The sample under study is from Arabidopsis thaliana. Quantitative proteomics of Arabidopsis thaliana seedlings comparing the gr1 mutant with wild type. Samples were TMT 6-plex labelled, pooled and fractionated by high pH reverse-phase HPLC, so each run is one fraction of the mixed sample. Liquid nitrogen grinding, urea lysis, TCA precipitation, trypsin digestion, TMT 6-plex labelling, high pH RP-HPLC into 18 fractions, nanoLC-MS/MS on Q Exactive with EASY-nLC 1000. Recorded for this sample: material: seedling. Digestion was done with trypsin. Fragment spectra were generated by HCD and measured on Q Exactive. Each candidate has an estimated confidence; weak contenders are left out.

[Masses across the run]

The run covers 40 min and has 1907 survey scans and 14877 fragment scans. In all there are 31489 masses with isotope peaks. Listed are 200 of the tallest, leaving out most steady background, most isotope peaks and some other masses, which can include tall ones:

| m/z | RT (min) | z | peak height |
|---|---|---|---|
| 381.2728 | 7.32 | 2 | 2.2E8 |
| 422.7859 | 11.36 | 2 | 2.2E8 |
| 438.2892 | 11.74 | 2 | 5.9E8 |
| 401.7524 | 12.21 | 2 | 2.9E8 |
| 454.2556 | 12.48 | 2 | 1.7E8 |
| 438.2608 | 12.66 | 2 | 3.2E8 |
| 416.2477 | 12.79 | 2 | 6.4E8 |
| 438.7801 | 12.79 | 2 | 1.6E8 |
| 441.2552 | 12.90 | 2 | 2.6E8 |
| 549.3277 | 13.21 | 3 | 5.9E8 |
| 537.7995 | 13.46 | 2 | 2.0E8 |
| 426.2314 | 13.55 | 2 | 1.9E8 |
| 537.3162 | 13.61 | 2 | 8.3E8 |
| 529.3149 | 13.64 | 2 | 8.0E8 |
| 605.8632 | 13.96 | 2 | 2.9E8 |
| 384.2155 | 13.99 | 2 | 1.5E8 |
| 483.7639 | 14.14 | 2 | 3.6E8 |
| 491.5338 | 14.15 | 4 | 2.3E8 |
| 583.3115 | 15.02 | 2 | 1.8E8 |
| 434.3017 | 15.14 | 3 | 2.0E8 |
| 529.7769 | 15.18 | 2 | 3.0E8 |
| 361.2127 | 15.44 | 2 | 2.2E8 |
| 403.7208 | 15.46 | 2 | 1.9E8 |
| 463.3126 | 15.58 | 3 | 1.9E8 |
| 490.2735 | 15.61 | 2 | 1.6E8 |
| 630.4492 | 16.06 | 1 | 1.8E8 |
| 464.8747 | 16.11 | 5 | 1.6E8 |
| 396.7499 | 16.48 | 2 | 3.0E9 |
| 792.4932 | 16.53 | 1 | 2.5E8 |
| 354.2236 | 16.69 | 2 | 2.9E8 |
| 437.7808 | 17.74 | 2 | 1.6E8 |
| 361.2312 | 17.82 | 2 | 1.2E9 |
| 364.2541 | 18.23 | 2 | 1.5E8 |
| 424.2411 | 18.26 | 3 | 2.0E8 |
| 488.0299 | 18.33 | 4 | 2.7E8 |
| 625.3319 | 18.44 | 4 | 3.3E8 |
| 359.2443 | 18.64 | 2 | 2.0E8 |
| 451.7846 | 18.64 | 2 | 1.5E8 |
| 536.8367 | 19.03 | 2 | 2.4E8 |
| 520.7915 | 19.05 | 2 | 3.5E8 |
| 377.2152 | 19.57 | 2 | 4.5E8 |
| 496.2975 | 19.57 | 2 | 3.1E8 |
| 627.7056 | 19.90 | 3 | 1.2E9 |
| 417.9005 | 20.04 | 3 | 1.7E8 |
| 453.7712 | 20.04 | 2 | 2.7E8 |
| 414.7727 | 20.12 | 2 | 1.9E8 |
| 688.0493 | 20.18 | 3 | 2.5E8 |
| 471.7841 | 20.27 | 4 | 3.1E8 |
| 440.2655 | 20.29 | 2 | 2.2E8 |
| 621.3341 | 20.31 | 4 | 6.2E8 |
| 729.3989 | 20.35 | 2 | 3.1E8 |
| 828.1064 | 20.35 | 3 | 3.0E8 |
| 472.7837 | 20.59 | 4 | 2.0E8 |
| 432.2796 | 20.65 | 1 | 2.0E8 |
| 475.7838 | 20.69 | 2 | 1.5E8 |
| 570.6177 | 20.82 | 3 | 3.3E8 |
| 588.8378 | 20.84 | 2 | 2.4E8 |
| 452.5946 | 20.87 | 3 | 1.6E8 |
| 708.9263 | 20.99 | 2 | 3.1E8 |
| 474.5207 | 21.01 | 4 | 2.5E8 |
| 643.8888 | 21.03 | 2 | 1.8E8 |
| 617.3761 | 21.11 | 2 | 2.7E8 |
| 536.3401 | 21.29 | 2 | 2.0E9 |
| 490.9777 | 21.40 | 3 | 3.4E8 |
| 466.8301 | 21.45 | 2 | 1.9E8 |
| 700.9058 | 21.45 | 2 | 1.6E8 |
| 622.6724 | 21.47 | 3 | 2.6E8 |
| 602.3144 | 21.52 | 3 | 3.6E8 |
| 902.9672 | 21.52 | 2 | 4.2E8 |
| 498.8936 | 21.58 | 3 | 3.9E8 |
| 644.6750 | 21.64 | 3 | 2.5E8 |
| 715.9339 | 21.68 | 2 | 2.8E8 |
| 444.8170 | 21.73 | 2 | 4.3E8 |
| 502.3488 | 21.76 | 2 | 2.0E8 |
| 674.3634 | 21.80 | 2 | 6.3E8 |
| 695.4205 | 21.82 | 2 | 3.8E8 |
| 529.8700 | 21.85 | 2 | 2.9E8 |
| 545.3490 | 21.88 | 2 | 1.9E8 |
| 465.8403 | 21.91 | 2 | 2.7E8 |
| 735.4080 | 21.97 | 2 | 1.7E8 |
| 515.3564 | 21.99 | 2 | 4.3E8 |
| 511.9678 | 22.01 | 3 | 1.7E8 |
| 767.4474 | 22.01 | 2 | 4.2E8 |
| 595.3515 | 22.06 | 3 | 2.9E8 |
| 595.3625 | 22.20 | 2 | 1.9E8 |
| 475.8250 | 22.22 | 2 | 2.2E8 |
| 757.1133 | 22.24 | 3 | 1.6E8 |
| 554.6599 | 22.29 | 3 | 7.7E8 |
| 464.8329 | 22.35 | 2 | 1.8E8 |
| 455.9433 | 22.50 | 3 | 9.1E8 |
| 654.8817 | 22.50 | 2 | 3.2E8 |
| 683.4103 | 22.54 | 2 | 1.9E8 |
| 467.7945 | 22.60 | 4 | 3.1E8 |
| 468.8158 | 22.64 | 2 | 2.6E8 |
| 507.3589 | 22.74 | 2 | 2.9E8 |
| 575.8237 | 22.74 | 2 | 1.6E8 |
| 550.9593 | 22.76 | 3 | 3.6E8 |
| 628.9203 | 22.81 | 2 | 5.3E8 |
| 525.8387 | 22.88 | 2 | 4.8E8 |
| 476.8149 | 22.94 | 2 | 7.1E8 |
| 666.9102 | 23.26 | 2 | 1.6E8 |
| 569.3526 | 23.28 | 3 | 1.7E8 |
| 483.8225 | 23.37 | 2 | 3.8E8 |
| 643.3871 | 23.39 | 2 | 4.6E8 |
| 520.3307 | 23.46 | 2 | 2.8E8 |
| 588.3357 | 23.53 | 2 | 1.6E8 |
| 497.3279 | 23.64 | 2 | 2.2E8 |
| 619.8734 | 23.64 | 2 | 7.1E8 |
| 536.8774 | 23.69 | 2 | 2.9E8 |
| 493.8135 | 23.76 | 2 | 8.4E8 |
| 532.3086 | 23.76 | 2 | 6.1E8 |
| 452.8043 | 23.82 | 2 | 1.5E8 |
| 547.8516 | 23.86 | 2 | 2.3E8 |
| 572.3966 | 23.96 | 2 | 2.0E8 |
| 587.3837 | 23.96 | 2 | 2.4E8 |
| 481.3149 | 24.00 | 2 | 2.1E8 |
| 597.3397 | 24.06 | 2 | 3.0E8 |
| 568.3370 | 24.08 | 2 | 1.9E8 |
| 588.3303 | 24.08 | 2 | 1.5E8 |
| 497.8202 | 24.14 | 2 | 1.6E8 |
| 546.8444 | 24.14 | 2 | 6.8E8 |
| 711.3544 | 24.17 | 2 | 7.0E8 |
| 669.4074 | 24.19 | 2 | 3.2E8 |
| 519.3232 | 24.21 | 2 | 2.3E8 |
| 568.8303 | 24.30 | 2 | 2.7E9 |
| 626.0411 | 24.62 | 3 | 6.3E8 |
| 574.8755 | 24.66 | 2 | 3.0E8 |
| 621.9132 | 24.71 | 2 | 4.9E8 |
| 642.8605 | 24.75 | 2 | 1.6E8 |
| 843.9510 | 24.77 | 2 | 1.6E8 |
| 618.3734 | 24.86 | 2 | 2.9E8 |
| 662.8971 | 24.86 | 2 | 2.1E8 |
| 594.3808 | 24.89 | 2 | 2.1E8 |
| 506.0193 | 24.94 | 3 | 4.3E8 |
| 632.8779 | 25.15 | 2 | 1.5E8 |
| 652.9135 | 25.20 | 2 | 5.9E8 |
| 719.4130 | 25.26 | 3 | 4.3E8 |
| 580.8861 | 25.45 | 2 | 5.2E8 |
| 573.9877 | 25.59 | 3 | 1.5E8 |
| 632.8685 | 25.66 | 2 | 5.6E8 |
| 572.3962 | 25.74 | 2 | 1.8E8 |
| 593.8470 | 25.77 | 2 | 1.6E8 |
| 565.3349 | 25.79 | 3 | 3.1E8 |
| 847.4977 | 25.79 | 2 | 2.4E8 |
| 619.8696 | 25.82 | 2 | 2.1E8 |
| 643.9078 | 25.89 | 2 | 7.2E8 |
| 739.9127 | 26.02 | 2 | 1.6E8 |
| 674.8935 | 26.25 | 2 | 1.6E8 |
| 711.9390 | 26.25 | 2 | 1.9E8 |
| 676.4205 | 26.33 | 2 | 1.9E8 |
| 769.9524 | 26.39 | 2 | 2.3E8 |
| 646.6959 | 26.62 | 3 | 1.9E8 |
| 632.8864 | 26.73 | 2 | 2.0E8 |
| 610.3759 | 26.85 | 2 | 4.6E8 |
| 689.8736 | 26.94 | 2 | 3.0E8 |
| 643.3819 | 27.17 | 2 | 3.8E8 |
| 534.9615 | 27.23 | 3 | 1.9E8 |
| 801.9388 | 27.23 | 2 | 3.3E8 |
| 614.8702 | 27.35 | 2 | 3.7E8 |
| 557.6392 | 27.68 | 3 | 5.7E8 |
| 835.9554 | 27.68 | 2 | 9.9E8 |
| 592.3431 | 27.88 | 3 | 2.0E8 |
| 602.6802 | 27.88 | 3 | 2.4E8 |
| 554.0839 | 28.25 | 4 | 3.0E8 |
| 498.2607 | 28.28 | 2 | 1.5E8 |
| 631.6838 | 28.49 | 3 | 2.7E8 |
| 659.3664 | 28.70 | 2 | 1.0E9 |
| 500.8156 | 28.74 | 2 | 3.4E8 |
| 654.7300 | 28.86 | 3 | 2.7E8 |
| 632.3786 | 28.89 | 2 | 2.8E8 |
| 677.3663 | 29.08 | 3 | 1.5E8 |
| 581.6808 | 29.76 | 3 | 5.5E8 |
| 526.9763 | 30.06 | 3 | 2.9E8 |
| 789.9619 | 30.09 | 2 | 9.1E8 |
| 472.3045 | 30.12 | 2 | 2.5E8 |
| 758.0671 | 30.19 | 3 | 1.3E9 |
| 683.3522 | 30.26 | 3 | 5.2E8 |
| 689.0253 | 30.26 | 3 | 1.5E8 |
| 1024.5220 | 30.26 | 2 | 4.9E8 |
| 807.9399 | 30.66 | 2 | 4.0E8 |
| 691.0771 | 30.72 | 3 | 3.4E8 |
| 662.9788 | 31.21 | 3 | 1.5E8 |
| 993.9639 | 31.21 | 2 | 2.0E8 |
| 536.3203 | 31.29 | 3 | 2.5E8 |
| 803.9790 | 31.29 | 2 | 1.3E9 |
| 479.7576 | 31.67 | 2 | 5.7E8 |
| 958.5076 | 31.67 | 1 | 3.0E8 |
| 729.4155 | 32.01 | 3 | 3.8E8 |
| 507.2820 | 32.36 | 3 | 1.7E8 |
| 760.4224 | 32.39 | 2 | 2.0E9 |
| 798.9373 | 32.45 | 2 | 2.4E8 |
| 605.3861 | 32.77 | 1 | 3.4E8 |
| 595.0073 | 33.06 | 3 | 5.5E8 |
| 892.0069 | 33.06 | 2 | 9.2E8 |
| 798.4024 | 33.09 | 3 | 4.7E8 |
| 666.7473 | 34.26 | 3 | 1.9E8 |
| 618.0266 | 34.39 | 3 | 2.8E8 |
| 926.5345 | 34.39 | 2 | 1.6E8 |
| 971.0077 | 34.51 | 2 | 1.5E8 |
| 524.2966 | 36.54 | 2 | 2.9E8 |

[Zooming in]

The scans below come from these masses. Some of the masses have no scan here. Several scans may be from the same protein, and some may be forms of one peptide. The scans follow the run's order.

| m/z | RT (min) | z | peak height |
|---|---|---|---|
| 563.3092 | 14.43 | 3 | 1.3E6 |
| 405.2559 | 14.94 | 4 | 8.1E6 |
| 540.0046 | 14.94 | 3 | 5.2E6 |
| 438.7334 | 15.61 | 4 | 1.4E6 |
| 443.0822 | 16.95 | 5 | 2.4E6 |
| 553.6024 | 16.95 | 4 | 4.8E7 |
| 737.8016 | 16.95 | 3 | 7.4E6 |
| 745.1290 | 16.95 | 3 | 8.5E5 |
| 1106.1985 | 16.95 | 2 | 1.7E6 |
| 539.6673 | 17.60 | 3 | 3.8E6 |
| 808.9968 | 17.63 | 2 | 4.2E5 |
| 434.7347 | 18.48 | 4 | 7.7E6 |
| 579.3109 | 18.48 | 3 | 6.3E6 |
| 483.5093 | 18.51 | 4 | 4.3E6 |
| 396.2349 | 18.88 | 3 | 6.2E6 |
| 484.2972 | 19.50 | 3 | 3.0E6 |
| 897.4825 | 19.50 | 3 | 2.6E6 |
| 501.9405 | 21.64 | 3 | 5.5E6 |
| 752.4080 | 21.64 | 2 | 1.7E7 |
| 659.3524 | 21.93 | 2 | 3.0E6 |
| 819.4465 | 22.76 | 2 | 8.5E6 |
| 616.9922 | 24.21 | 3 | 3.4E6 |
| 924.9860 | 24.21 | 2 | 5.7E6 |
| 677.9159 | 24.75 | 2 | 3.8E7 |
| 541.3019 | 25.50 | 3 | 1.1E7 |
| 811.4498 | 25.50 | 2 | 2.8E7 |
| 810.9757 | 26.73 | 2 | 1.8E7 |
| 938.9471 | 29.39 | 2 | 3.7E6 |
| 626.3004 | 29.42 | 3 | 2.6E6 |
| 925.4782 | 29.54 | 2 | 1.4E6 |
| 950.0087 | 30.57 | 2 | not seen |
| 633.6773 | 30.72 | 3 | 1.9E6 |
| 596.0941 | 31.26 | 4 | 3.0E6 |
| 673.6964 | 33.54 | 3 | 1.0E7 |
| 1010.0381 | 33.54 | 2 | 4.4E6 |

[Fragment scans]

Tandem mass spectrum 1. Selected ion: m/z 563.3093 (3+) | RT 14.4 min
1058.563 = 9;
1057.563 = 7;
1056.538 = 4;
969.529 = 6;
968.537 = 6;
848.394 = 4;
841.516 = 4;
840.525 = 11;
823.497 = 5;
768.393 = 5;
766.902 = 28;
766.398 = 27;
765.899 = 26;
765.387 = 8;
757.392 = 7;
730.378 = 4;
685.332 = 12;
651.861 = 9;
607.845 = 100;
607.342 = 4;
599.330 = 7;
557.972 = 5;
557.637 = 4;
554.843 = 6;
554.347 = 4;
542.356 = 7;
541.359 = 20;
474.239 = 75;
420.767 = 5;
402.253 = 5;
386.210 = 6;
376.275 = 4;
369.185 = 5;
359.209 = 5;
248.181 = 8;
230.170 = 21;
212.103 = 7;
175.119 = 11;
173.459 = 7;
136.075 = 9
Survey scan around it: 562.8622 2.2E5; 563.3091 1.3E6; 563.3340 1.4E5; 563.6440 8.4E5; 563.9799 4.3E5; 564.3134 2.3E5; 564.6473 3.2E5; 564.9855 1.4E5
Sequence: (tmt)-EDPNYPK(tmt)PNR
Certainty: 0.99
Protein: High mobility group B protein 9 (HMGB9, Q9SGS2)
Annotation:
136.075 → Y immonium
175.119 → y1
212.103 → internal-PN
230.170 → whole tag
359.209 → b1
369.185 → y3-NH3
386.210 → y3
420.767 → y5^2+
474.239 → b2
557.637 → precursor-NH3^3+
557.972 → precursor-NH3^3+ iso1
599.330 → y8-NH3^2+
607.845 → y8^2+
651.861 → b7^2+
685.332 → b4
757.392 → b9^2+
823.497 → y5-NH3
840.525 → y5
848.394 → b5

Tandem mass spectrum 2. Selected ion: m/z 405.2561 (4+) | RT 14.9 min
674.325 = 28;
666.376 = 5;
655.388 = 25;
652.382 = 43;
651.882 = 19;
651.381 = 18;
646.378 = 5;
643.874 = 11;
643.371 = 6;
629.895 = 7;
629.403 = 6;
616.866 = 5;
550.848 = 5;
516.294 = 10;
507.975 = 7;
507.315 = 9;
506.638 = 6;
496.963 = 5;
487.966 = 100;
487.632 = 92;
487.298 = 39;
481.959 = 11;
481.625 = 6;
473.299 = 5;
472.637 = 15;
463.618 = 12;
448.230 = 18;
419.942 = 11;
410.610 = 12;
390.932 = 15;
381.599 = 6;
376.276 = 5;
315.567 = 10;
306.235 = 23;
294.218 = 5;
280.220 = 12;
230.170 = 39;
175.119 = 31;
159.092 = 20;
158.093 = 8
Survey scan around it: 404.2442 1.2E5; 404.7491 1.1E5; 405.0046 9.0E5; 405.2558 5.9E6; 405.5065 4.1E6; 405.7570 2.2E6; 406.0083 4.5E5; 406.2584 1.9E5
Sequence: (tmt)-K(tmt)K(tmt)PESWR
Certainty: 0.99
Protein: 2Fe-2S ferredoxin-like superfamily protein (At4g32590, F4JUE0)
Annotation:
158.093 → y1-NH3
159.092 → W immonium
175.119 → y1
230.170 → whole tag
294.218 → b1^2+
315.567 → b2^3+
390.932 → b4^3+
419.942 → b5^3+
448.230 → y3
516.294 → y6^2+
674.325 → y5

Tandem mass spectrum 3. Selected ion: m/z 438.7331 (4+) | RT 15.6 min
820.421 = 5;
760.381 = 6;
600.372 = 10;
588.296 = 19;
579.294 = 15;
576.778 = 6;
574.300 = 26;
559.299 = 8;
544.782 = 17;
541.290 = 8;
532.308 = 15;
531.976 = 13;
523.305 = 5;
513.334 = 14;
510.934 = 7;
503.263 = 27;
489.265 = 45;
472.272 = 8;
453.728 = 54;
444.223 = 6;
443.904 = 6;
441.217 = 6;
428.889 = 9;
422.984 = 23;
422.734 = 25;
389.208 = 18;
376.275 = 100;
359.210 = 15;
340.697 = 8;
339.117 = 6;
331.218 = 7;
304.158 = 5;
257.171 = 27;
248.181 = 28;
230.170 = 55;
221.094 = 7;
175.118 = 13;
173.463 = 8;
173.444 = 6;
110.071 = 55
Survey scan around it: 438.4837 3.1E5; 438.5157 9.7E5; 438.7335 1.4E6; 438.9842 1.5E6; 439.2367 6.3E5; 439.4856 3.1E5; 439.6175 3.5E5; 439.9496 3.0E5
Sequence: (tmt)-EFRDEVM(ox)SHK(tmt)
Certainty: 0.99
Protein: Phospholipase A1-IIdelta (At2g42690, Q9SJI7)
Annotation:
110.071 → H immonium
230.170 → whole tag
257.171 → y2^2+
331.218 → a1
359.210 → b1
376.275 → y1
389.208 → b4^2+
422.734 → precursor-CH4SO^4+
422.984 → precursor-CH4SO^4+ iso1
453.728 → b5^2+
503.263 → b6^2+
513.334 → y2
576.778 → b7^2+
760.381 → b4-NH3

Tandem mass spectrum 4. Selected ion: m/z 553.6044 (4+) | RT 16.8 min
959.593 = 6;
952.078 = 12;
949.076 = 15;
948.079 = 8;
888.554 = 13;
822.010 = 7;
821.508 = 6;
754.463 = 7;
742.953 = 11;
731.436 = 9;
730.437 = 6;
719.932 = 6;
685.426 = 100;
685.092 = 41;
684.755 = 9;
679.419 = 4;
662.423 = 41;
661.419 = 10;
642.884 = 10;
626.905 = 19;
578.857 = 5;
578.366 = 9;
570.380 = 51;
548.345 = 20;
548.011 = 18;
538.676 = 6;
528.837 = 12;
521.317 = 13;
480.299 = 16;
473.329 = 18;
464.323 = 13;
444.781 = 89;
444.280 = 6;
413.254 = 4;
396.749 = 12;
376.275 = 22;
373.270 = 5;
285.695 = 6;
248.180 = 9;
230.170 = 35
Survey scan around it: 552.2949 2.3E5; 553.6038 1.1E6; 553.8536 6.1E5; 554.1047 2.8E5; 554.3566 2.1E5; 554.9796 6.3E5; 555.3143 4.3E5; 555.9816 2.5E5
Sequence: (tmt)-SK(tmt)VDAPVEK(tmt)PPK(tmt)
Certainty: 0.99
Protein: Large ribosomal subunit protein eL6y (RPL6B, Q9C9C6) (or a close relative)
Annotation:
230.170 → whole tag
285.695 → y3^2+
376.275 → y1
444.781 → b4^2+
464.323 → y4^2+
473.329 → y2
480.299 → b5^2+
528.837 → y5^2+
548.011 → b9^3+
548.345 → b9^3+ iso1
570.380 → y3
578.366 → b7^2+
626.905 → y7^2+
642.884 → b8^2+
662.423 → y8^2+
719.932 → y9^2+
821.508 → b9^2+
822.010 → b9^2+ iso1
888.554 → b4
959.593 → b5

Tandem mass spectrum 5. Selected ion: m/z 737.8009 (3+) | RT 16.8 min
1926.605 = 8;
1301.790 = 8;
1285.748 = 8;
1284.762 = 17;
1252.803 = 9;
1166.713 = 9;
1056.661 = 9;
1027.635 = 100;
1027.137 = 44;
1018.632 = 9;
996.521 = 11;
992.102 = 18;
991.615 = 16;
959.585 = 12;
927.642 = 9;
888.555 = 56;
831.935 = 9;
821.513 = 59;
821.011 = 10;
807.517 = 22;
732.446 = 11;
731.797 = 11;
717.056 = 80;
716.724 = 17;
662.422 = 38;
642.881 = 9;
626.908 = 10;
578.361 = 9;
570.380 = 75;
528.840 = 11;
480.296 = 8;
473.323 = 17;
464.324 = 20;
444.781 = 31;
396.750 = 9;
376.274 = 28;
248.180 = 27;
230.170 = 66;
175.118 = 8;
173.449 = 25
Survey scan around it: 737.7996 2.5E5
The same neutral mass as scan 4, in a different charge state and at about the same time. Recurring here: that scan's b9^2+, y1, y2, y3, y4^2+, y5^2+, y7^2+ and y8^2+.
Sequence: (tmt)-SK(tmt)VDAPVEK(tmt)PPK(tmt)
Certainty: 0.99
Protein: Large ribosomal subunit protein eL6y (RPL6B, Q9C9C6) (or a close relative)
Annotation:
230.170 → whole tag
376.274 → y1
444.781 → b4^2+
464.324 → y4^2+
473.323 → y2
480.296 → b5^2+
528.840 → y5^2+
570.380 → y3
578.361 → b7^2+
626.908 → y7^2+
642.881 → b8^2+
662.422 → y8^2+
731.797 → precursor-H2O^3+
821.513 → b9^2+
888.555 → b4
927.642 → y4
959.585 → b5
1056.661 → b6
1252.803 → y7
1284.762 → b8

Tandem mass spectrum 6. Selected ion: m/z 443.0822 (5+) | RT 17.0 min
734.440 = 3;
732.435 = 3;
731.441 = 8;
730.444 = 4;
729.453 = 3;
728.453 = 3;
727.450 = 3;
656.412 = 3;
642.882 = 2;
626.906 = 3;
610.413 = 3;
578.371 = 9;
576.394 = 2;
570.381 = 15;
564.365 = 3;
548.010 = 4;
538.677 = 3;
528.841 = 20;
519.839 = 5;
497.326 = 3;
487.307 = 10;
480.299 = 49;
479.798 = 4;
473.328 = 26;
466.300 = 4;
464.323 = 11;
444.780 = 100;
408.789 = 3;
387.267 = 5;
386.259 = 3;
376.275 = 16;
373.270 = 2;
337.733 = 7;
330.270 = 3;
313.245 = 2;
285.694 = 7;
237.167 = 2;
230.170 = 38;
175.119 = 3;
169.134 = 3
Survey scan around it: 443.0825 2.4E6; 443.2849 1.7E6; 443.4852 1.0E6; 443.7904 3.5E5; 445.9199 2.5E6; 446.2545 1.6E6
The same neutral mass as scan 5, at another charge and at about the same time. The peaks in common include that scan's b5^2+, b8^2+, y1, y2, y3, y4^2+, y5^2+ and y7^2+.
Sequence: (tmt)-SK(tmt)VDAPVEK(tmt)PPK(tmt)
Certainty: 0.99
Protein: Large ribosomal subunit protein eL6y (RPL6B, Q9C9C6) (or a close relative)
Annotation:
230.170 → whole tag
237.167 → y2^2+
285.694 → y3^2+
337.733 → b2^2+
376.275 → y1
387.267 → b3^2+
444.780 → b4^2+
464.323 → y4^2+
473.328 → y2
480.299 → b5^2+
487.307 → internal-EK(tmt)
519.839 → y5-H2O^2+
528.841 → y5^2+
548.010 → b9^3+
570.381 → y3
626.906 → y7^2+
642.882 → b8^2+

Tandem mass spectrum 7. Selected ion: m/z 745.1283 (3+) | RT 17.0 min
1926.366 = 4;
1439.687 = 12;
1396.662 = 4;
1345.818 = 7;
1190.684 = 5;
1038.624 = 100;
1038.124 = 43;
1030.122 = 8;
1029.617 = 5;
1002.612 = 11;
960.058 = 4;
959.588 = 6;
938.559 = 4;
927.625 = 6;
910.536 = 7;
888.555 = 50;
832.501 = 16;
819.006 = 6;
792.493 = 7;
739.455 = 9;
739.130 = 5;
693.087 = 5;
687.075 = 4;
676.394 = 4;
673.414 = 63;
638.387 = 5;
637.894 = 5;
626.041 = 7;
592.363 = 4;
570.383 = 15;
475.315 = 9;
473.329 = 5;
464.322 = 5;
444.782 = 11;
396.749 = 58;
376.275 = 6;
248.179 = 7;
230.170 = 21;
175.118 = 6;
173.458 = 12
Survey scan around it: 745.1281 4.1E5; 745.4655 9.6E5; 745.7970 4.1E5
Compared with scan 4, this peptide measures about 21.97 Da heavier. The peaks in common include that scan's b4, b4^2+, b5, y1, y2, y3 and y4^2+. Moved by the same mass, divided by the ion's charge: scan 4's b9^2+ to 832.501, y7^2+ to 637.894, y8^2+ to 673.414.
Sequence: (tmt)-SK(tmt)VDAPVEK(tmt)PPK(tmt) with a sodium ion in place of a proton (+21.982 Da); the site is not settled
Certainty: 0.90
Protein: Large ribosomal subunit protein eL6y (RPL6B, Q9C9C6) (or a close relative)
Annotation:
230.170 → whole tag
376.275 → y1
444.782 → b4^2+
464.322 → y4^2+
473.329 → y2
570.383 → y3
637.894 → y7^2+
673.414 → y8^2+
739.130 → precursor-H2O^3+
739.455 → precursor-NH3^3+
832.501 → b9^2+
888.555 → b4
959.588 → b5
1038.624 → b6-H2O
1345.818 → y8

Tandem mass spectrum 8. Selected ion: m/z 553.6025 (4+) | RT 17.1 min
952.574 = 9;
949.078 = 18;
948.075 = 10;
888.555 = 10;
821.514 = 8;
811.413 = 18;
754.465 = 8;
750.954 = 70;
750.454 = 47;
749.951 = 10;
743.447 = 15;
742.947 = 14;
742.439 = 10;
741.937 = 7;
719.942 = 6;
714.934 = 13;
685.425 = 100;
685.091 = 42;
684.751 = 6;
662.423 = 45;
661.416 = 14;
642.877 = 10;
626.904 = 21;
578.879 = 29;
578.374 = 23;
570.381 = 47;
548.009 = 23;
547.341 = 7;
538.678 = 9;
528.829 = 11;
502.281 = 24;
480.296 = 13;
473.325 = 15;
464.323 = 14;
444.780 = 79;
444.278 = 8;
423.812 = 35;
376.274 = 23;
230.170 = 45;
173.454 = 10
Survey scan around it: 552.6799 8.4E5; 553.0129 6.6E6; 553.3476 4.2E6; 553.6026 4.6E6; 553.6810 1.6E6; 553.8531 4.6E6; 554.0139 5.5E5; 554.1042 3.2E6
The same neutral mass as scan 5, at another charge and at about the same time. Recurring here: scan 5's b8^2+, b9^2+, y1, y2, y3, y4^2+, y7^2+ and y8^2+.
Sequence: (tmt)-SK(tmt)VDAPVEK(tmt)PPK(tmt)
Certainty: 0.99
Protein: Large ribosomal subunit protein eL6y (RPL6B, Q9C9C6) (or a close relative)
Annotation:
230.170 → whole tag
376.274 → y1
444.780 → b4^2+
464.323 → y4^2+
473.325 → y2
480.296 → b5^2+
528.829 → b6^2+
548.009 → b9^3+
570.381 → y3
578.374 → y6^2+
578.879 → y6^2+ iso1
626.904 → y7^2+
642.877 → b8^2+
662.423 → y8^2+
719.942 → y9^2+
821.514 → b9^2+
888.555 → b4

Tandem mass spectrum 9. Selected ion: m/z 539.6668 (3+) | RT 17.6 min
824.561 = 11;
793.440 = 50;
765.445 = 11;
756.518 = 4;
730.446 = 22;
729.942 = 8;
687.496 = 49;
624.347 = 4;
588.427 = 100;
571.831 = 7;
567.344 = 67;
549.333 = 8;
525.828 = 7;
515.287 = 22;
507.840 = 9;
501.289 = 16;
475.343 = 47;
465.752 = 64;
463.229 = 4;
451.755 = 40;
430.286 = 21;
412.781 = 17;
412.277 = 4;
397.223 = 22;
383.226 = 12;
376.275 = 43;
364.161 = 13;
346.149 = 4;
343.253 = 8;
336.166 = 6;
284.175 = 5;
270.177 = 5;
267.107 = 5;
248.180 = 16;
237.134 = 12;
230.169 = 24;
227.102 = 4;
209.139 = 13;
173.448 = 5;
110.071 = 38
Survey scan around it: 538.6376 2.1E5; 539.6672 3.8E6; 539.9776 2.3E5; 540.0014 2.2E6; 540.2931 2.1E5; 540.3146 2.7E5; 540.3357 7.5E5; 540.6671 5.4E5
Sequence: (tmt)-LSHPEHVLVK(tmt)
Certainty: 0.99
Protein: Coatomer subunit epsilon-1 (At1g30630, Q9SA78)
Annotation:
110.071 → H immonium
209.139 → internal-HV-CO
227.102 → internal-PE
230.169 → whole tag
237.134 → internal-HV
267.107 → internal-EH
284.175 → b3^2+
343.253 → b1
346.149 → internal-HPE-H2O
364.161 → internal-HPE
376.275 → y1
397.223 → b5^2+
412.277 → b2-H2O
412.781 → y5^2+
430.286 → b2
463.229 → internal-PEHV
465.752 → b6^2+
475.343 → y2
515.287 → b7^2+
525.828 → y7^2+
549.333 → b3-H2O
567.344 → b3
571.831 → b8^2+
588.427 → y3
687.496 → y4
765.445 → a5
793.440 → b5
824.561 → y5

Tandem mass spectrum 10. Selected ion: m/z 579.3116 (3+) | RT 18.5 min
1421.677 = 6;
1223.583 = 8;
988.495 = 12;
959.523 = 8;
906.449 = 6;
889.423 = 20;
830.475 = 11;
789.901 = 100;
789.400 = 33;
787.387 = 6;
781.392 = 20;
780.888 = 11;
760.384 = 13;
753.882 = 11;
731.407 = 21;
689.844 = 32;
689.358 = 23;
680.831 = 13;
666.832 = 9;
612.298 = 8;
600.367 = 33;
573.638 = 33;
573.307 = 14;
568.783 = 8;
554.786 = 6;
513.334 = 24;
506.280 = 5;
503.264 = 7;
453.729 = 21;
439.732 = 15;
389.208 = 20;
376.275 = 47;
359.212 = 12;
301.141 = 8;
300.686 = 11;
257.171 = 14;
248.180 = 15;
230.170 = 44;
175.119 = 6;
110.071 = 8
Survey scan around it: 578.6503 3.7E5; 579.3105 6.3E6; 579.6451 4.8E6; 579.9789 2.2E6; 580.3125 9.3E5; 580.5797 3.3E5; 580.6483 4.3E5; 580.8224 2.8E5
Compared with scan 3, this peptide measures about 15.99 Da lighter. Shared peaks include scan 3's b1, b4^2+, b5^2+, b6^2+, y1, y2 and y2^2+. Moved by the same mass, divided by the ion's charge: scan 3's b7^2+ to 568.783.
Sequence: (tmt)-EFRDEVMSHK(tmt)
Certainty: 0.99
Protein: Phospholipase A1-IIdelta (At2g42690, Q9SJI7)
Annotation:
110.071 → H immonium
230.170 → whole tag
257.171 → y2^2+
300.686 → y3^2+
359.212 → b1
376.275 → y1
389.208 → b4^2+
453.729 → b5^2+
503.264 → b6^2+
506.280 → b2
513.334 → y2
568.783 → b7^2+
573.307 → precursor-H2O^3+
573.638 → precursor-NH3^3+
600.367 → y3
612.298 → b8^2+
680.831 → b9^2+
689.358 → y9^2+
731.407 → y4
760.384 → b4-NH3
830.475 → y5
889.423 → b5-NH3
906.449 → b5
959.523 → y6
988.495 → b6-NH3
1223.583 → b8

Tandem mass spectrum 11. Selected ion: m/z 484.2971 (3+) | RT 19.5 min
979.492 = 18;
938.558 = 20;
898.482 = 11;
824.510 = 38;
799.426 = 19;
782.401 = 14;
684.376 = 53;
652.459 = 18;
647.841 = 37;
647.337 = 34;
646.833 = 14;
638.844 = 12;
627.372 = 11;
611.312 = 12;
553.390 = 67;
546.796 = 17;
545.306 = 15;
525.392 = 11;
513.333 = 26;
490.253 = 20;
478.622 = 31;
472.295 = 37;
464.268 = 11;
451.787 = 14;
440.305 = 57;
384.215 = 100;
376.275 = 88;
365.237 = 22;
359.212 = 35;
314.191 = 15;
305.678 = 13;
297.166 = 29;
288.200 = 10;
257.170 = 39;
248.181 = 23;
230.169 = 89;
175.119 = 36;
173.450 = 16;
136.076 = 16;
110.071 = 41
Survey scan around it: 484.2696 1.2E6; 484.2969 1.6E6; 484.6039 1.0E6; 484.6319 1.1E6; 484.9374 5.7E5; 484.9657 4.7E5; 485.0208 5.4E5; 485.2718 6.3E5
Sequence: (tmt)-PLIVGDNHK(tmt)
Certainty: 0.99
Protein: TBCC domain-containing protein 1 (AXX17_At3g52470, A0A178VHF8)
Annotation:
110.071 → H immonium
230.169 → whole tag
257.170 → y2^2+
305.678 → y3-NH3^2+
314.191 → y3^2+
376.275 → y1
440.305 → b2
478.622 → precursor-NH3^3+
513.333 → y2
525.392 → a3
553.390 → b3
627.372 → y3
652.459 → b4
782.401 → y5-NH3
799.426 → y5
824.510 → b6
898.482 → y6
938.558 → b7

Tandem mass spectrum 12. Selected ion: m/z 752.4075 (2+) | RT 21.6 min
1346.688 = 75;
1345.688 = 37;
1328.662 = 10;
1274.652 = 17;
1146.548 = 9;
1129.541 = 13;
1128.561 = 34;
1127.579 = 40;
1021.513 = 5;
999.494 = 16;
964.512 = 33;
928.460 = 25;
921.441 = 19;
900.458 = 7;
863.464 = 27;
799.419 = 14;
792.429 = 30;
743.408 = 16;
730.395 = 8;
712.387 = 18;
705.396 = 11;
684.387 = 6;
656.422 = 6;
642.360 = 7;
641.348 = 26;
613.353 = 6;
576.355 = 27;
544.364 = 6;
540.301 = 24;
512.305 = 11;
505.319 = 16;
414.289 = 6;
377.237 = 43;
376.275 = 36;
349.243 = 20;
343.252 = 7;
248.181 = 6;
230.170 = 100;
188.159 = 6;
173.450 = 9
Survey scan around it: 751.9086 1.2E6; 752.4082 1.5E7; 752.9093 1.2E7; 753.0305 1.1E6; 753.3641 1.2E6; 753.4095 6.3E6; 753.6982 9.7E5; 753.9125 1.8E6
Sequence: (tmt)-FYTASEAEK(tmt)
Certainty: 0.99
Protein: 1,4-dihydroxy-2-naphthoyl-CoA synthase, peroxisomal (MENB, Q8GYN9)
Annotation:
230.170 → whole tag
349.243 → a1
376.275 → y1
377.237 → b1
505.319 → y2
512.305 → a2
540.301 → b2
576.355 → y3
613.353 → a3
641.348 → b3
684.387 → a4
705.396 → y4
712.387 → b4
743.408 → precursor-H2O^2+
792.429 → y5
799.419 → b5
863.464 → y6
928.460 → b6
964.512 → y7
999.494 → b7
1127.579 → y8

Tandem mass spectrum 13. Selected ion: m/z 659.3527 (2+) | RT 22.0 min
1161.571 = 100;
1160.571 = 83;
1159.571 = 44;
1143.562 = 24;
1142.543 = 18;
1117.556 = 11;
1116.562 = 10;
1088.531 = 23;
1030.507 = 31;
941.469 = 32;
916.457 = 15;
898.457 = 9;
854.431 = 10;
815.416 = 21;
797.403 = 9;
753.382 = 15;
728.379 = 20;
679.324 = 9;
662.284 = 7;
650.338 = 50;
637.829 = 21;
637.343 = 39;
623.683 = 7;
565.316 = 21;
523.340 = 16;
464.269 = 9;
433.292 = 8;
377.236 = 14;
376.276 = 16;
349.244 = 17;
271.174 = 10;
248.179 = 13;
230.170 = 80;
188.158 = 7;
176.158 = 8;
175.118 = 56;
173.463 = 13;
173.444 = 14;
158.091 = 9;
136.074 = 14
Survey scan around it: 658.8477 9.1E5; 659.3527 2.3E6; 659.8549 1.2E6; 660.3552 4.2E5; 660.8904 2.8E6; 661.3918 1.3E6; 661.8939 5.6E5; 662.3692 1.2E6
Sequence: (tmt)-FSTYSTNLR
Certainty: 0.99
Protein: Putative cysteine-rich receptor-like protein kinase 9 (CRK9, O65469)
Annotation:
136.074 → Y immonium
158.091 → y1-NH3
175.118 → y1
230.170 → whole tag
271.174 → y2-NH3
349.244 → a1
377.236 → b1
464.269 → b2
565.316 → b3
650.338 → precursor-H2O^2+
728.379 → b4
753.382 → y6
797.403 → b5-H2O
815.416 → b5
854.431 → y7
898.457 → b6-H2O
916.457 → b6
941.469 → y8
1030.507 → b7

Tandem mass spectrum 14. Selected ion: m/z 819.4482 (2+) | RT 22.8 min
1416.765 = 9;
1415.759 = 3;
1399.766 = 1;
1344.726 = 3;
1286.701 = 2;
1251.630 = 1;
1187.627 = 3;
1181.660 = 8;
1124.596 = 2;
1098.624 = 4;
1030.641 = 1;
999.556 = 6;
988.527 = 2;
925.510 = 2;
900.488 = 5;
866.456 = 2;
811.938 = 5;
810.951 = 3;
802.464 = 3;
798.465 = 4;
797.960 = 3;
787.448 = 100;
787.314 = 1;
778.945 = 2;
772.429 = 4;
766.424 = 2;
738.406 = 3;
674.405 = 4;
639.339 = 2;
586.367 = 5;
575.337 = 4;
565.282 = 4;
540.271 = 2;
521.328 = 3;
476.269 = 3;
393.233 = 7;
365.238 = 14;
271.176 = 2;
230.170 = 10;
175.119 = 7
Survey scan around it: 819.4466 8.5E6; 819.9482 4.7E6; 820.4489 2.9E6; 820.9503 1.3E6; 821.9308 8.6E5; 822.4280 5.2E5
Sequence: (tmt)-YM(ox)VVQGEAGAVIR
Certainty: 0.99
Protein: Profilin-2 (PRF2, Q42418)
Annotation:
175.119 → y1
230.170 → whole tag
271.176 → y2-NH3
365.238 → a1
393.233 → b1
476.269 → b2-CH4SO
540.271 → b2
575.337 → b3-CH4SO
586.367 → y6
639.339 → b3
674.405 → b4-CH4SO
738.406 → b4
772.429 → y8
787.448 → precursor-CH4SO^2+
802.464 → b5-CH4SO
866.456 → b5
900.488 → y9
988.527 → b7-CH4SO
999.556 → y10
1098.624 → y11
1181.660 → y12-CH4SO
1187.627 → b10-CH4SO
1251.630 → b10
1286.701 → b11-CH4SO

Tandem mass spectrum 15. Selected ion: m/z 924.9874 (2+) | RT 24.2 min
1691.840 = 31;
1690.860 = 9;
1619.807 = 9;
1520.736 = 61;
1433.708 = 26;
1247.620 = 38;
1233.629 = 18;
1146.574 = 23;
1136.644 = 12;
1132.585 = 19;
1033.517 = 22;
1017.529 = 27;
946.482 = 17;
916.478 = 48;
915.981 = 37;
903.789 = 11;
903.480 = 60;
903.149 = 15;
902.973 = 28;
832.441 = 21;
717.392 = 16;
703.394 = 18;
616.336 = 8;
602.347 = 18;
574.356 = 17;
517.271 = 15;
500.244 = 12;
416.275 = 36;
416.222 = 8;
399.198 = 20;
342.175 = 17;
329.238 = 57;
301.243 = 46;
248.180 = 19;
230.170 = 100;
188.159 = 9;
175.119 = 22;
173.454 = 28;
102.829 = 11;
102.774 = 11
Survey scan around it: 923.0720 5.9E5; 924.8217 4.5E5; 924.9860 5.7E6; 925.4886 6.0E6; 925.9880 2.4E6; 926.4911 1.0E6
Sequence: (tmt)-VSWTENSVTVTGPSR
Certainty: 0.99
Protein: a variant or close relative of 3-phosphoshikimate 1-carboxyvinyltransferase, chloroplastic (At2g45300, P05466)
Annotation:
175.119 → y1
230.170 → whole tag
301.243 → a1
329.238 → b1
342.175 → y3-NH3
399.198 → y4-NH3
416.222 → y4
416.275 → b2
500.244 → y5-NH3
517.271 → y5
574.356 → a3
602.347 → b3
616.336 → y6
703.394 → b4
717.392 → y7
832.441 → b5
903.480 → y9
915.981 → precursor-H2O^2+
916.478 → precursor-NH3^2+
946.482 → b6
1017.529 → y10
1033.517 → b7
1132.585 → b8
1146.574 → y11
1233.629 → b9
1247.620 → y12
1433.708 → y13
1520.736 → y14

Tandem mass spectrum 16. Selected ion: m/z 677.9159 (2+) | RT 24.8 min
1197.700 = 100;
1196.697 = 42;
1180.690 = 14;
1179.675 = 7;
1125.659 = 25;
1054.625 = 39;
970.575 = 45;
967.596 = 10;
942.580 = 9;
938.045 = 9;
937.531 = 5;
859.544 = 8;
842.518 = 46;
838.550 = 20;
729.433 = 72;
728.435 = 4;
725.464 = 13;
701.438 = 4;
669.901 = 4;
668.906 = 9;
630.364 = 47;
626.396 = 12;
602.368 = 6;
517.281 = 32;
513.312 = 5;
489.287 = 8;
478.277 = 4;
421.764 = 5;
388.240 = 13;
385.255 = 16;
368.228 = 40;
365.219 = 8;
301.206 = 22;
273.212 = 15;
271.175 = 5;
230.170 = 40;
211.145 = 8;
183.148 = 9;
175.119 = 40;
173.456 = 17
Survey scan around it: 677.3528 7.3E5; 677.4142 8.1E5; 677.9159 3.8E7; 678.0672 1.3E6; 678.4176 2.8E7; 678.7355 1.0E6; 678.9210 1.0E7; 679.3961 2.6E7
Sequence: (tmt)-ASEIVLQPIR
Certainty: 0.50
Alternatives: (tmt)-ASEIVIQPIR (0.50)
I/L variants: identical fragment masses.
Protein: 3-phosphoshikimate 1-carboxyvinyltransferase, chloroplastic (At2g45300, P05466)
Annotation (first sequence):
175.119 → y1
183.148 → internal-PI-CO
211.145 → internal-PI
230.170 → whole tag
271.175 → y2-NH3
273.212 → a1
301.206 → b1
368.228 → y3-NH3
385.255 → y3
388.240 → b2
489.287 → a3
513.312 → y4
517.281 → b3
602.368 → a4
626.396 → y5
630.364 → b4
668.906 → precursor-H2O^2+
701.438 → a5
725.464 → y6
729.433 → b5
838.550 → y7
842.518 → b6
942.580 → a7
967.596 → y8
970.575 → b7
1054.625 → y9

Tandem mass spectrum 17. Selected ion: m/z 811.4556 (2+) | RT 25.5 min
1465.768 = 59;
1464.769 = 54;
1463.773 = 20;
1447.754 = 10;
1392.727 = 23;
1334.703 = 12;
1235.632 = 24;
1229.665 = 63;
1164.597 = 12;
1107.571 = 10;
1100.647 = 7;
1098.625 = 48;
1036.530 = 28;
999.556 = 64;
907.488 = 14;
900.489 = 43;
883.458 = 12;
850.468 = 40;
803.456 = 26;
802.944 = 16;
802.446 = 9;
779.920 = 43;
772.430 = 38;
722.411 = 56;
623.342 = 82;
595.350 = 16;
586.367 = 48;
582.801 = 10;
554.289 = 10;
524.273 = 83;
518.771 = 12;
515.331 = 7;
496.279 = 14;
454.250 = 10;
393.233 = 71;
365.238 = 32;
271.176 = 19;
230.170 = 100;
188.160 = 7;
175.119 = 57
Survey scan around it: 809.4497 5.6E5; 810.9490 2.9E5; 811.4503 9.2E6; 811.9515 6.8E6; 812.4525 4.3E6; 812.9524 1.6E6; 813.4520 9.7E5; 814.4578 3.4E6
Relative to scan 14, the neutral mass is about 15.99 Da lighter. The peaks in common include that scan's b1, y1, y6, y8, y9, y10 and y11. Moved by the same mass: that scan's b2 to 524.273, b3 to 623.342, b4 to 722.411, b5 to 850.468, b10 to 1235.632.
Sequence: (tmt)-YMVVQGEAGAVIR
Certainty: 0.90
Protein: Profilin-2 (PRF2, Q42418)
Annotation:
175.119 → y1
230.170 → whole tag
271.176 → y2-NH3
365.238 → a1
393.233 → b1
496.279 → a2
515.331 → y5
524.273 → b2
586.367 → y6
595.350 → a3
623.342 → b3
722.411 → b4
772.430 → y8
802.446 → precursor-H2O^2+
802.944 → precursor-NH3^2+
850.468 → b5
883.458 → y9-NH3
900.489 → y9
907.488 → b6
999.556 → y10
1036.530 → b7
1098.625 → y11
1107.571 → b8
1164.597 → b9
1229.665 → y12
1235.632 → b10
1334.703 → b11

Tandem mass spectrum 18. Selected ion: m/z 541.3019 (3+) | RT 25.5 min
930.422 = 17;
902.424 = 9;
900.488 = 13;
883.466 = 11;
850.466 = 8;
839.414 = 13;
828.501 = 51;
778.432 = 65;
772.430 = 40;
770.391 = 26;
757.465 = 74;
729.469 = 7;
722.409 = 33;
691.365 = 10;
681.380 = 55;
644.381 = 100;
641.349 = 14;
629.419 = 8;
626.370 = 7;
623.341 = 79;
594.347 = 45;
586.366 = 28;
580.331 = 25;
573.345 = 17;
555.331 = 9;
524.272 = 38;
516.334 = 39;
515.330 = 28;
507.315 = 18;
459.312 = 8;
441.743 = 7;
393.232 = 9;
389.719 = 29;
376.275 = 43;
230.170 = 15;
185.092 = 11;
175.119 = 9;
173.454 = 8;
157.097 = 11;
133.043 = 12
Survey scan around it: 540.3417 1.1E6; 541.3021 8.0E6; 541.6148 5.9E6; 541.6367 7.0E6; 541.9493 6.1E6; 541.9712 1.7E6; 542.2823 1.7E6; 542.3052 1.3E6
Same neutral mass as scan 17, in a different charge state and at about the same time. Shared peaks include scan 17's b3, b4, b5, y1, y5, y6, y8 and y9.
Sequence: (tmt)-YMVVQGEAGAVIR
Certainty: 0.99
Protein: Profilin-2 (PRF2, Q42418)
Annotation:
175.119 → y1
230.170 → whole tag
393.232 → b1
441.743 → y9-H2O^2+
515.330 → y5
524.272 → b2
586.366 → y6
623.341 → b3
722.409 → b4
772.430 → y8
850.466 → b5
883.466 → y9-NH3
900.488 → y9

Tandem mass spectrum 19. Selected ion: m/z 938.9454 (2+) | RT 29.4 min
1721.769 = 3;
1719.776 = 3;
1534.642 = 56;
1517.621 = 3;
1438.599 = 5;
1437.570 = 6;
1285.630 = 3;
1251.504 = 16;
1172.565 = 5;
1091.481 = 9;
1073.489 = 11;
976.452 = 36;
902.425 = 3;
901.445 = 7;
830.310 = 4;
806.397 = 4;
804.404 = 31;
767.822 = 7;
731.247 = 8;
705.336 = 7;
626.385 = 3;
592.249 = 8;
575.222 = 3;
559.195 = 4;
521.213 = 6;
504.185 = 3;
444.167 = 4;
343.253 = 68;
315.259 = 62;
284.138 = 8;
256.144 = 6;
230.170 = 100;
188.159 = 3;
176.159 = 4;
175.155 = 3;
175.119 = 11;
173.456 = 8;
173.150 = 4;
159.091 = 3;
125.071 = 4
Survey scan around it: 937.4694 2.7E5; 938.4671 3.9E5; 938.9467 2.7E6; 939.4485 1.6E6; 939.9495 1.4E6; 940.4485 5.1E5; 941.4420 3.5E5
Sequence: (tmt)-IPWC(cam)DGDVIAGC(cam)ER
Certainty: 0.99
Protein: Mitochondrial fission 1 protein A (FIS1A, Q9M1J1)
Annotation:
159.091 → W immonium
175.119 → y1
230.170 → whole tag
256.144 → internal-PW-CO
284.138 → internal-PW
315.259 → a1
343.253 → b1
444.167 → internal-PWC(cam)
504.185 → y4-NH3
521.213 → y4
559.195 → internal-PWC(cam)D
575.222 → y5-NH3
592.249 → y5
626.385 → b3
705.336 → y6
731.247 → internal-PWC(cam)DGD
767.822 → y13^2+
804.404 → y7
901.445 → b5
976.452 → y9
1073.489 → b7
1091.481 → y10
1172.565 → b8
1251.504 → y11
1285.630 → b9
1437.570 → y12
1517.621 → y13-NH3
1534.642 → y13

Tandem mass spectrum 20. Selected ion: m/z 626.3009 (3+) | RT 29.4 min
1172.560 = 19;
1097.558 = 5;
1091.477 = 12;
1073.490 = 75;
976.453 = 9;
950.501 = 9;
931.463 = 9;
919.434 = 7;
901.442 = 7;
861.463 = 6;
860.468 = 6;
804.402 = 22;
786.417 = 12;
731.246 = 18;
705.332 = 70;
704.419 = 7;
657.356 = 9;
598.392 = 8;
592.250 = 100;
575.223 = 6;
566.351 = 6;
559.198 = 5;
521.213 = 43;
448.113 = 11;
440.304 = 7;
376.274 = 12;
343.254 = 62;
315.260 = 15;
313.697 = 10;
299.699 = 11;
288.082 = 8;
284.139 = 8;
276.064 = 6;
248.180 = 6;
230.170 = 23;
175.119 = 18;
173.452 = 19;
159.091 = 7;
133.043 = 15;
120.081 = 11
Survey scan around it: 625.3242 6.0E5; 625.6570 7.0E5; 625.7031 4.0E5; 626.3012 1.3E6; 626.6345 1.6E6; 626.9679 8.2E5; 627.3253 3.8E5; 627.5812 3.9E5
The same neutral mass as scan 19, at another charge and at about the same time. Recurring here: scan 19's b8, y1, y4, y5, y6, y7, y9 and y10.
Sequence: (tmt)-IPWC(cam)DGDVIAGC(cam)ER
Certainty: 0.99
Protein: Mitochondrial fission 1 protein A (FIS1A, Q9M1J1)
Annotation:
133.043 → C(cam) immonium
159.091 → W immonium
175.119 → y1
230.170 → whole tag
276.064 → internal-C(cam)D
284.139 → internal-PW
288.082 → internal-DGD
315.260 → a1
343.254 → b1
440.304 → b2
448.113 → internal-C(cam)DGD
521.213 → y4
559.198 → internal-PWC(cam)D
575.223 → y5-NH3
592.250 → y5
598.392 → a3
705.332 → y6
731.246 → internal-PWC(cam)DGD
786.417 → b4
804.402 → y7
901.442 → b5
919.434 → y8
976.453 → y9
1073.490 → b7
1091.477 → y10
1172.560 → b8

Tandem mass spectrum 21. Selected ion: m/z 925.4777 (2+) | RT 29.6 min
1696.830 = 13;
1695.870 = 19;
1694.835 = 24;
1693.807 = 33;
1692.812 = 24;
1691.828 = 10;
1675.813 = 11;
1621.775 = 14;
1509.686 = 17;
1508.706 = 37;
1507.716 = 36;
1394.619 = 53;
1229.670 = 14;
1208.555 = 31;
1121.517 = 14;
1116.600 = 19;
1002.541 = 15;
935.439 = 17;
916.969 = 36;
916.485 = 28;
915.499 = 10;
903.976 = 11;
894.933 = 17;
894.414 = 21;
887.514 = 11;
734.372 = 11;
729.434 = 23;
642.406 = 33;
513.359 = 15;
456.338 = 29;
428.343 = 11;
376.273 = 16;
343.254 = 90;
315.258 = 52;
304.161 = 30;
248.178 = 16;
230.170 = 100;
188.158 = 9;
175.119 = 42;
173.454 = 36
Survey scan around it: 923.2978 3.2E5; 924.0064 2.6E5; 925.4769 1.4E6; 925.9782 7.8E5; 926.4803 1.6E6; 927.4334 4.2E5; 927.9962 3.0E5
Sequence: (tmt)-LIGESWSNLSTEER
Certainty: 0.99
Protein: High mobility group B protein 9 (HMGB9, Q9SGS2)
Annotation:
175.119 → y1
230.170 → whole tag
304.161 → y2
315.258 → a1
343.254 → b1
428.343 → a2
456.338 → b2
513.359 → b3
642.406 → b4
729.434 → b5
734.372 → y6
887.514 → a6
915.499 → b6
916.485 → precursor-H2O^2+
916.969 → precursor-NH3^2+
935.439 → y8
1002.541 → b7
1116.600 → b8
1121.517 → y9
1208.555 → y10
1229.670 → b9
1394.619 → y12
1507.716 → y13
1675.813 → b13

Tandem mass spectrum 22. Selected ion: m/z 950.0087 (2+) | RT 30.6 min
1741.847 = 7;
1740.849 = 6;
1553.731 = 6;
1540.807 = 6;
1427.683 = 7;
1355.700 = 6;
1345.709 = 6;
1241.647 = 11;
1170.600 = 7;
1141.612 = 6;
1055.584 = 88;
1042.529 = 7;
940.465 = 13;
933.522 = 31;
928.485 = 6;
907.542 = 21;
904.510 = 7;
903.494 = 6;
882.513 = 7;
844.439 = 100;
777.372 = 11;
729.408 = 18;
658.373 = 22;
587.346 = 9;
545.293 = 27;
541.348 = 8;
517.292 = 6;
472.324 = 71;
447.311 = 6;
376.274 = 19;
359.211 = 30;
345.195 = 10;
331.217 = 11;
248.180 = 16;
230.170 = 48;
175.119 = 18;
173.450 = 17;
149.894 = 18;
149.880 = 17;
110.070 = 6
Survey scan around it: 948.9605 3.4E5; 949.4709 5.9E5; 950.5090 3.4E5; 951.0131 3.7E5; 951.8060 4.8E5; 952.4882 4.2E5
Sequence: (tmt)-EWLADPTVGNN(deam)AIIR
Certainty: 0.99
Protein: Coatomer subunit epsilon-1 (At1g30630, Q9SA78)
Annotation:
175.119 → y1
230.170 → whole tag
331.217 → a1
359.211 → b1
472.324 → y4
517.292 → a2
545.293 → b2
587.346 → y5
658.373 → b3
729.408 → b4
844.439 → b5
1042.529 → b7
1055.584 → y10
1141.612 → b8
1170.600 → y11
1241.647 → y12
1427.683 → b11
1540.807 → y14

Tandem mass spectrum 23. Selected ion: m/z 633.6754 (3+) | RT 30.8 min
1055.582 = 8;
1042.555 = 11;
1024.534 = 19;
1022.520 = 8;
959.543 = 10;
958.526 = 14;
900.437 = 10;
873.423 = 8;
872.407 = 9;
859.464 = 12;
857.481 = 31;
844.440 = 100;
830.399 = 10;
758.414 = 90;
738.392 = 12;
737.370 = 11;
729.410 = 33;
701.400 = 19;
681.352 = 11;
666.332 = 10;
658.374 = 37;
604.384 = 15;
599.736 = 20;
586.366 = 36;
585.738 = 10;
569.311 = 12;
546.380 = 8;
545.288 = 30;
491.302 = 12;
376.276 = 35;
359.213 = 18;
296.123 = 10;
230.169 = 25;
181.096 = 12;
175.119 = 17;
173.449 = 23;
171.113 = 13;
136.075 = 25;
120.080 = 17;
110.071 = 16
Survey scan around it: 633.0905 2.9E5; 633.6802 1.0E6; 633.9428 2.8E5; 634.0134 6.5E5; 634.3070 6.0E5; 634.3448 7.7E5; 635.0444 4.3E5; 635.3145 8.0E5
Same neutral mass as scan 22, at another charge and at about the same time. A modification may sit on another residue here, which would move the fragments between the two sites. Recurring here: that scan's b1, b2, b3, b4, b5, y1 and y10.
Sequence: (tmt)-EWLADPTVGN(deam)NAIIR
Certainty: 0.98
Protein: Coatomer subunit epsilon-1 (At1g30630, Q9SA78)
Annotation:
175.119 → y1
230.169 → whole tag
359.213 → b1
545.288 → b2
586.366 → y5
658.374 → b3
701.400 → y6
729.410 → b4
758.414 → y7
844.440 → b5
857.481 → y8
958.526 → y9
1024.534 → b7-H2O
1055.582 → y10

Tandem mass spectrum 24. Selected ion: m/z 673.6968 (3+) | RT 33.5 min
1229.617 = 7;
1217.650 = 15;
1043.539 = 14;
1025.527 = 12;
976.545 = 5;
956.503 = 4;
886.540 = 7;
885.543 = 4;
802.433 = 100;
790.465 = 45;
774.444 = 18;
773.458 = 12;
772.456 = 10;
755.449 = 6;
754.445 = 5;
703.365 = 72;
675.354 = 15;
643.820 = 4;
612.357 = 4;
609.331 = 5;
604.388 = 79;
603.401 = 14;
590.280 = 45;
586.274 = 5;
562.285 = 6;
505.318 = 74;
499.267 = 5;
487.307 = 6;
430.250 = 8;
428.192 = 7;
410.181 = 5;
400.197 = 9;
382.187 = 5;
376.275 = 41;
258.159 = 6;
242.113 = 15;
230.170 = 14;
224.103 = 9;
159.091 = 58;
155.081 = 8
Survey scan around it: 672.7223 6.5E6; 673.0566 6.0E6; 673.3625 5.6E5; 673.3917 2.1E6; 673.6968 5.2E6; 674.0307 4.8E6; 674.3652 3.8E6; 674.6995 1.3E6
Sequence: (tmt)-AEC(cam)LVPGSWWVEK(tmt)
Certainty: 0.99
Protein: Phospholipase A1-IIdelta (At2g42690, Q9SJI7)
Annotation:
155.081 → internal-PG
159.091 → W immonium
224.103 → internal-PGS-H2O
230.170 → whole tag
242.113 → internal-PGS
376.275 → y1
428.192 → internal-PGSW
430.250 → b2
487.307 → y2-H2O
505.318 → y2
562.285 → a3
590.280 → b3
604.388 → y3
609.331 → y8^2+
703.365 → b4
772.456 → y4-H2O
790.465 → y4
802.433 → b5
956.503 → b7
976.545 → y5
1025.527 → b8-H2O
1043.539 → b8
1217.650 → y8
1229.617 → b9

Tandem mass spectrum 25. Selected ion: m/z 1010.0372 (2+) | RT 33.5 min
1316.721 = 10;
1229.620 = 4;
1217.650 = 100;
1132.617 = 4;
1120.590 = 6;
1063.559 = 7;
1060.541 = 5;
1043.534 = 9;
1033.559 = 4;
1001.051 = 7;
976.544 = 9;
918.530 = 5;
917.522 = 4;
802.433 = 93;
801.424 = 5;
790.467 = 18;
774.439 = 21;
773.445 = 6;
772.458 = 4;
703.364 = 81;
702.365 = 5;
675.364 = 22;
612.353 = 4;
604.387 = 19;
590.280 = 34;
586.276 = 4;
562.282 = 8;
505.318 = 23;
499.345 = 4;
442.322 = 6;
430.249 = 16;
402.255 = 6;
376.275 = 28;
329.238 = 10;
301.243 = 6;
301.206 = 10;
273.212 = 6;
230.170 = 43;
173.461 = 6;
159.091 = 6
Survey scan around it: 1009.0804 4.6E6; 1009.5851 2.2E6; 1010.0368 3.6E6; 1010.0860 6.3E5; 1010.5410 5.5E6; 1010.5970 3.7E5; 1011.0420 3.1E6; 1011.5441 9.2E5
The same neutral mass as scan 24, at another charge and at about the same time. Recurring here: scan 24's b8, b9, y1, y2, y3, y4, y5 and y8.
Sequence: (tmt)-AEC(cam)LVPGSWWVEK(tmt)
Certainty: 0.99
Protein: Phospholipase A1-IIdelta (At2g42690, Q9SJI7)
Annotation:
159.091 → W immonium
230.170 → whole tag
273.212 → a1
301.206 → b1
376.275 → y1
402.255 → a2
430.249 → b2
505.318 → y2
562.282 → a3
590.280 → b3
604.387 → y3
675.364 → a4
703.364 → b4
772.458 → y4-H2O
773.445 → y4-NH3
774.439 → a5
790.467 → y4
802.433 → b5
976.544 → y5
1043.534 → b8
1120.590 → y7
1217.650 → y8
1229.620 → b9
1316.721 → y9

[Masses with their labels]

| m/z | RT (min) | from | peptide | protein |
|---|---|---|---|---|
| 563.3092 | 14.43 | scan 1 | (tmt)-EDPNYPK(tmt)PNR | HMGB9 |
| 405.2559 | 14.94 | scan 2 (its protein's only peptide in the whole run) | (tmt)-K(tmt)K(tmt)PESWR | 2Fe-2S ferredoxin-like superfamily protein (F4JUE0) (rests on one peptide) |
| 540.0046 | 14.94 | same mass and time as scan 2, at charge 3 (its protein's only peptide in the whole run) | (tmt)-K(tmt)K(tmt)PESWR | 2Fe-2S ferredoxin-like superfamily protein (F4JUE0) (rests on one peptide) |
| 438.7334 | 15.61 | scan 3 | (tmt)-EFRDEVM(ox)SHK(tmt) | At2g42690 |
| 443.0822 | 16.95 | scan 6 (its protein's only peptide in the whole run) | (tmt)-SK(tmt)VDAPVEK(tmt)PPK(tmt) | RPL6B (or a close relative) (rests on one peptide) |
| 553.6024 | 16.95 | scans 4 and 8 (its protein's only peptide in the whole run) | (tmt)-SK(tmt)VDAPVEK(tmt)PPK(tmt) | RPL6B (or a close relative) (rests on one peptide) |
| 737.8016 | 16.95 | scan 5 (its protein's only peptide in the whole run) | (tmt)-SK(tmt)VDAPVEK(tmt)PPK(tmt) | RPL6B (or a close relative) (rests on one peptide) |
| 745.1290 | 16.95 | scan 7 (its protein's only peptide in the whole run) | (tmt)-SK(tmt)VDAPVEK(tmt)PPK(tmt) and a sodium ion in place of a proton (+21.982 Da), position not fixed by the fragments | RPL6B (or a close relative) (rests on one peptide) |
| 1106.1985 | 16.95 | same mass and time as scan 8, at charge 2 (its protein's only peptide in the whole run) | (tmt)-SK(tmt)VDAPVEK(tmt)PPK(tmt) | RPL6B (or a close relative) (rests on one peptide) |
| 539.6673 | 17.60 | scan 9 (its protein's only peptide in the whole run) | (tmt)-LSHPEHVLVK(tmt) | At1g30630 (rests on one peptide) |
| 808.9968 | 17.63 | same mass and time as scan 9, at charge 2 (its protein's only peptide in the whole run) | (tmt)-LSHPEHVLVK(tmt) | At1g30630 (rests on one peptide) |
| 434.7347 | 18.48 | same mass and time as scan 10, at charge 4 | (tmt)-EFRDEVMSHK(tmt) | At2g42690 |
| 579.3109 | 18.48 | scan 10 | (tmt)-EFRDEVMSHK(tmt) | At2g42690 |
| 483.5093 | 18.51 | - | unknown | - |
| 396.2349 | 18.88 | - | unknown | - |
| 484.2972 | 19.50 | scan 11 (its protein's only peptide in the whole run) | (tmt)-PLIVGDNHK(tmt) | TBCC domain-containing protein 1 (A0A178VHF8) (rests on one peptide) |
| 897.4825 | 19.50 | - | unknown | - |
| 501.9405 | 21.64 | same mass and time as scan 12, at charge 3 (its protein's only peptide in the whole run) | (tmt)-FYTASEAEK(tmt) | MENB (rests on one peptide) |
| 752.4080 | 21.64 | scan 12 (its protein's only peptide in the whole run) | (tmt)-FYTASEAEK(tmt) | MENB (rests on one peptide) |
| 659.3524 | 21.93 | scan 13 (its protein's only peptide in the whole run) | (tmt)-FSTYSTNLR | CRK9 (rests on one peptide) |
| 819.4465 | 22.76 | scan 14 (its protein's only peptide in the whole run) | (tmt)-YM(ox)VVQGEAGAVIR | PRF2 (rests on one peptide) |
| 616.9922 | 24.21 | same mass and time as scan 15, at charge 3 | (tmt)-VSWTENSVTVTGPSR | a variant or close relative of At2g45300 |
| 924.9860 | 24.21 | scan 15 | (tmt)-VSWTENSVTVTGPSR | a variant or close relative of At2g45300 |
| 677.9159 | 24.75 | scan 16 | (tmt)-ASEIVLQPIR (I or L uncertain) | At2g45300 |
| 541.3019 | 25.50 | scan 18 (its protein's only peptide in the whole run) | (tmt)-YMVVQGEAGAVIR | PRF2 (rests on one peptide) |
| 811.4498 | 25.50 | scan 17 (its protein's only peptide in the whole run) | (tmt)-YMVVQGEAGAVIR | PRF2 (rests on one peptide) |
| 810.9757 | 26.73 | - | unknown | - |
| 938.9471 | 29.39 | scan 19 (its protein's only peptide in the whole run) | (tmt)-IPWC(cam)DGDVIAGC(cam)ER | FIS1A (rests on one peptide) |
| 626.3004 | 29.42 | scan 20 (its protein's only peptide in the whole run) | (tmt)-IPWC(cam)DGDVIAGC(cam)ER | FIS1A (rests on one peptide) |
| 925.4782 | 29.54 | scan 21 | (tmt)-LIGESWSNLSTEER | HMGB9 |
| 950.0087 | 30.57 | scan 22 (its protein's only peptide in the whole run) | (tmt)-EWLADPTVGNN(deam)AIIR | At1g30630 (rests on one peptide) |
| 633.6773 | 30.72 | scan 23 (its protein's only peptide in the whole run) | (tmt)-EWLADPTVGN(deam)NAIIR | At1g30630 (rests on one peptide) |
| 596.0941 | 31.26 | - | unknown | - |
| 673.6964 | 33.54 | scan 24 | (tmt)-AEC(cam)LVPGSWWVEK(tmt) | At2g42690 |
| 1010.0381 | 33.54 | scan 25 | (tmt)-AEC(cam)LVPGSWWVEK(tmt) | At2g42690 |

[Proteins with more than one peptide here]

- Scans 1 and 21: 2 peptides of High mobility group B protein 9 (HMGB9, Q9SGS2). These scans cover residues 250-259 and 287-300 of its 338 residues.
- Scans 3, 10, 24 and 25: 2 peptides of Phospholipase A1-IIdelta (At2g42690, Q9SJI7). These scans cover residues 276-285 and 375-387 of its 412 residues.
- Scans 9, 22 and 23: 2 peptides of Coatomer subunit epsilon-1 (At1g30630, Q9SA78). These scans cover residues 96-110 and 266-275 of its 292 residues.
- Scans 15 and 16: 2 peptides of 3-phosphoshikimate 1-carboxyvinyltransferase, chloroplastic (At2g45300, P05466) or of its close relatives.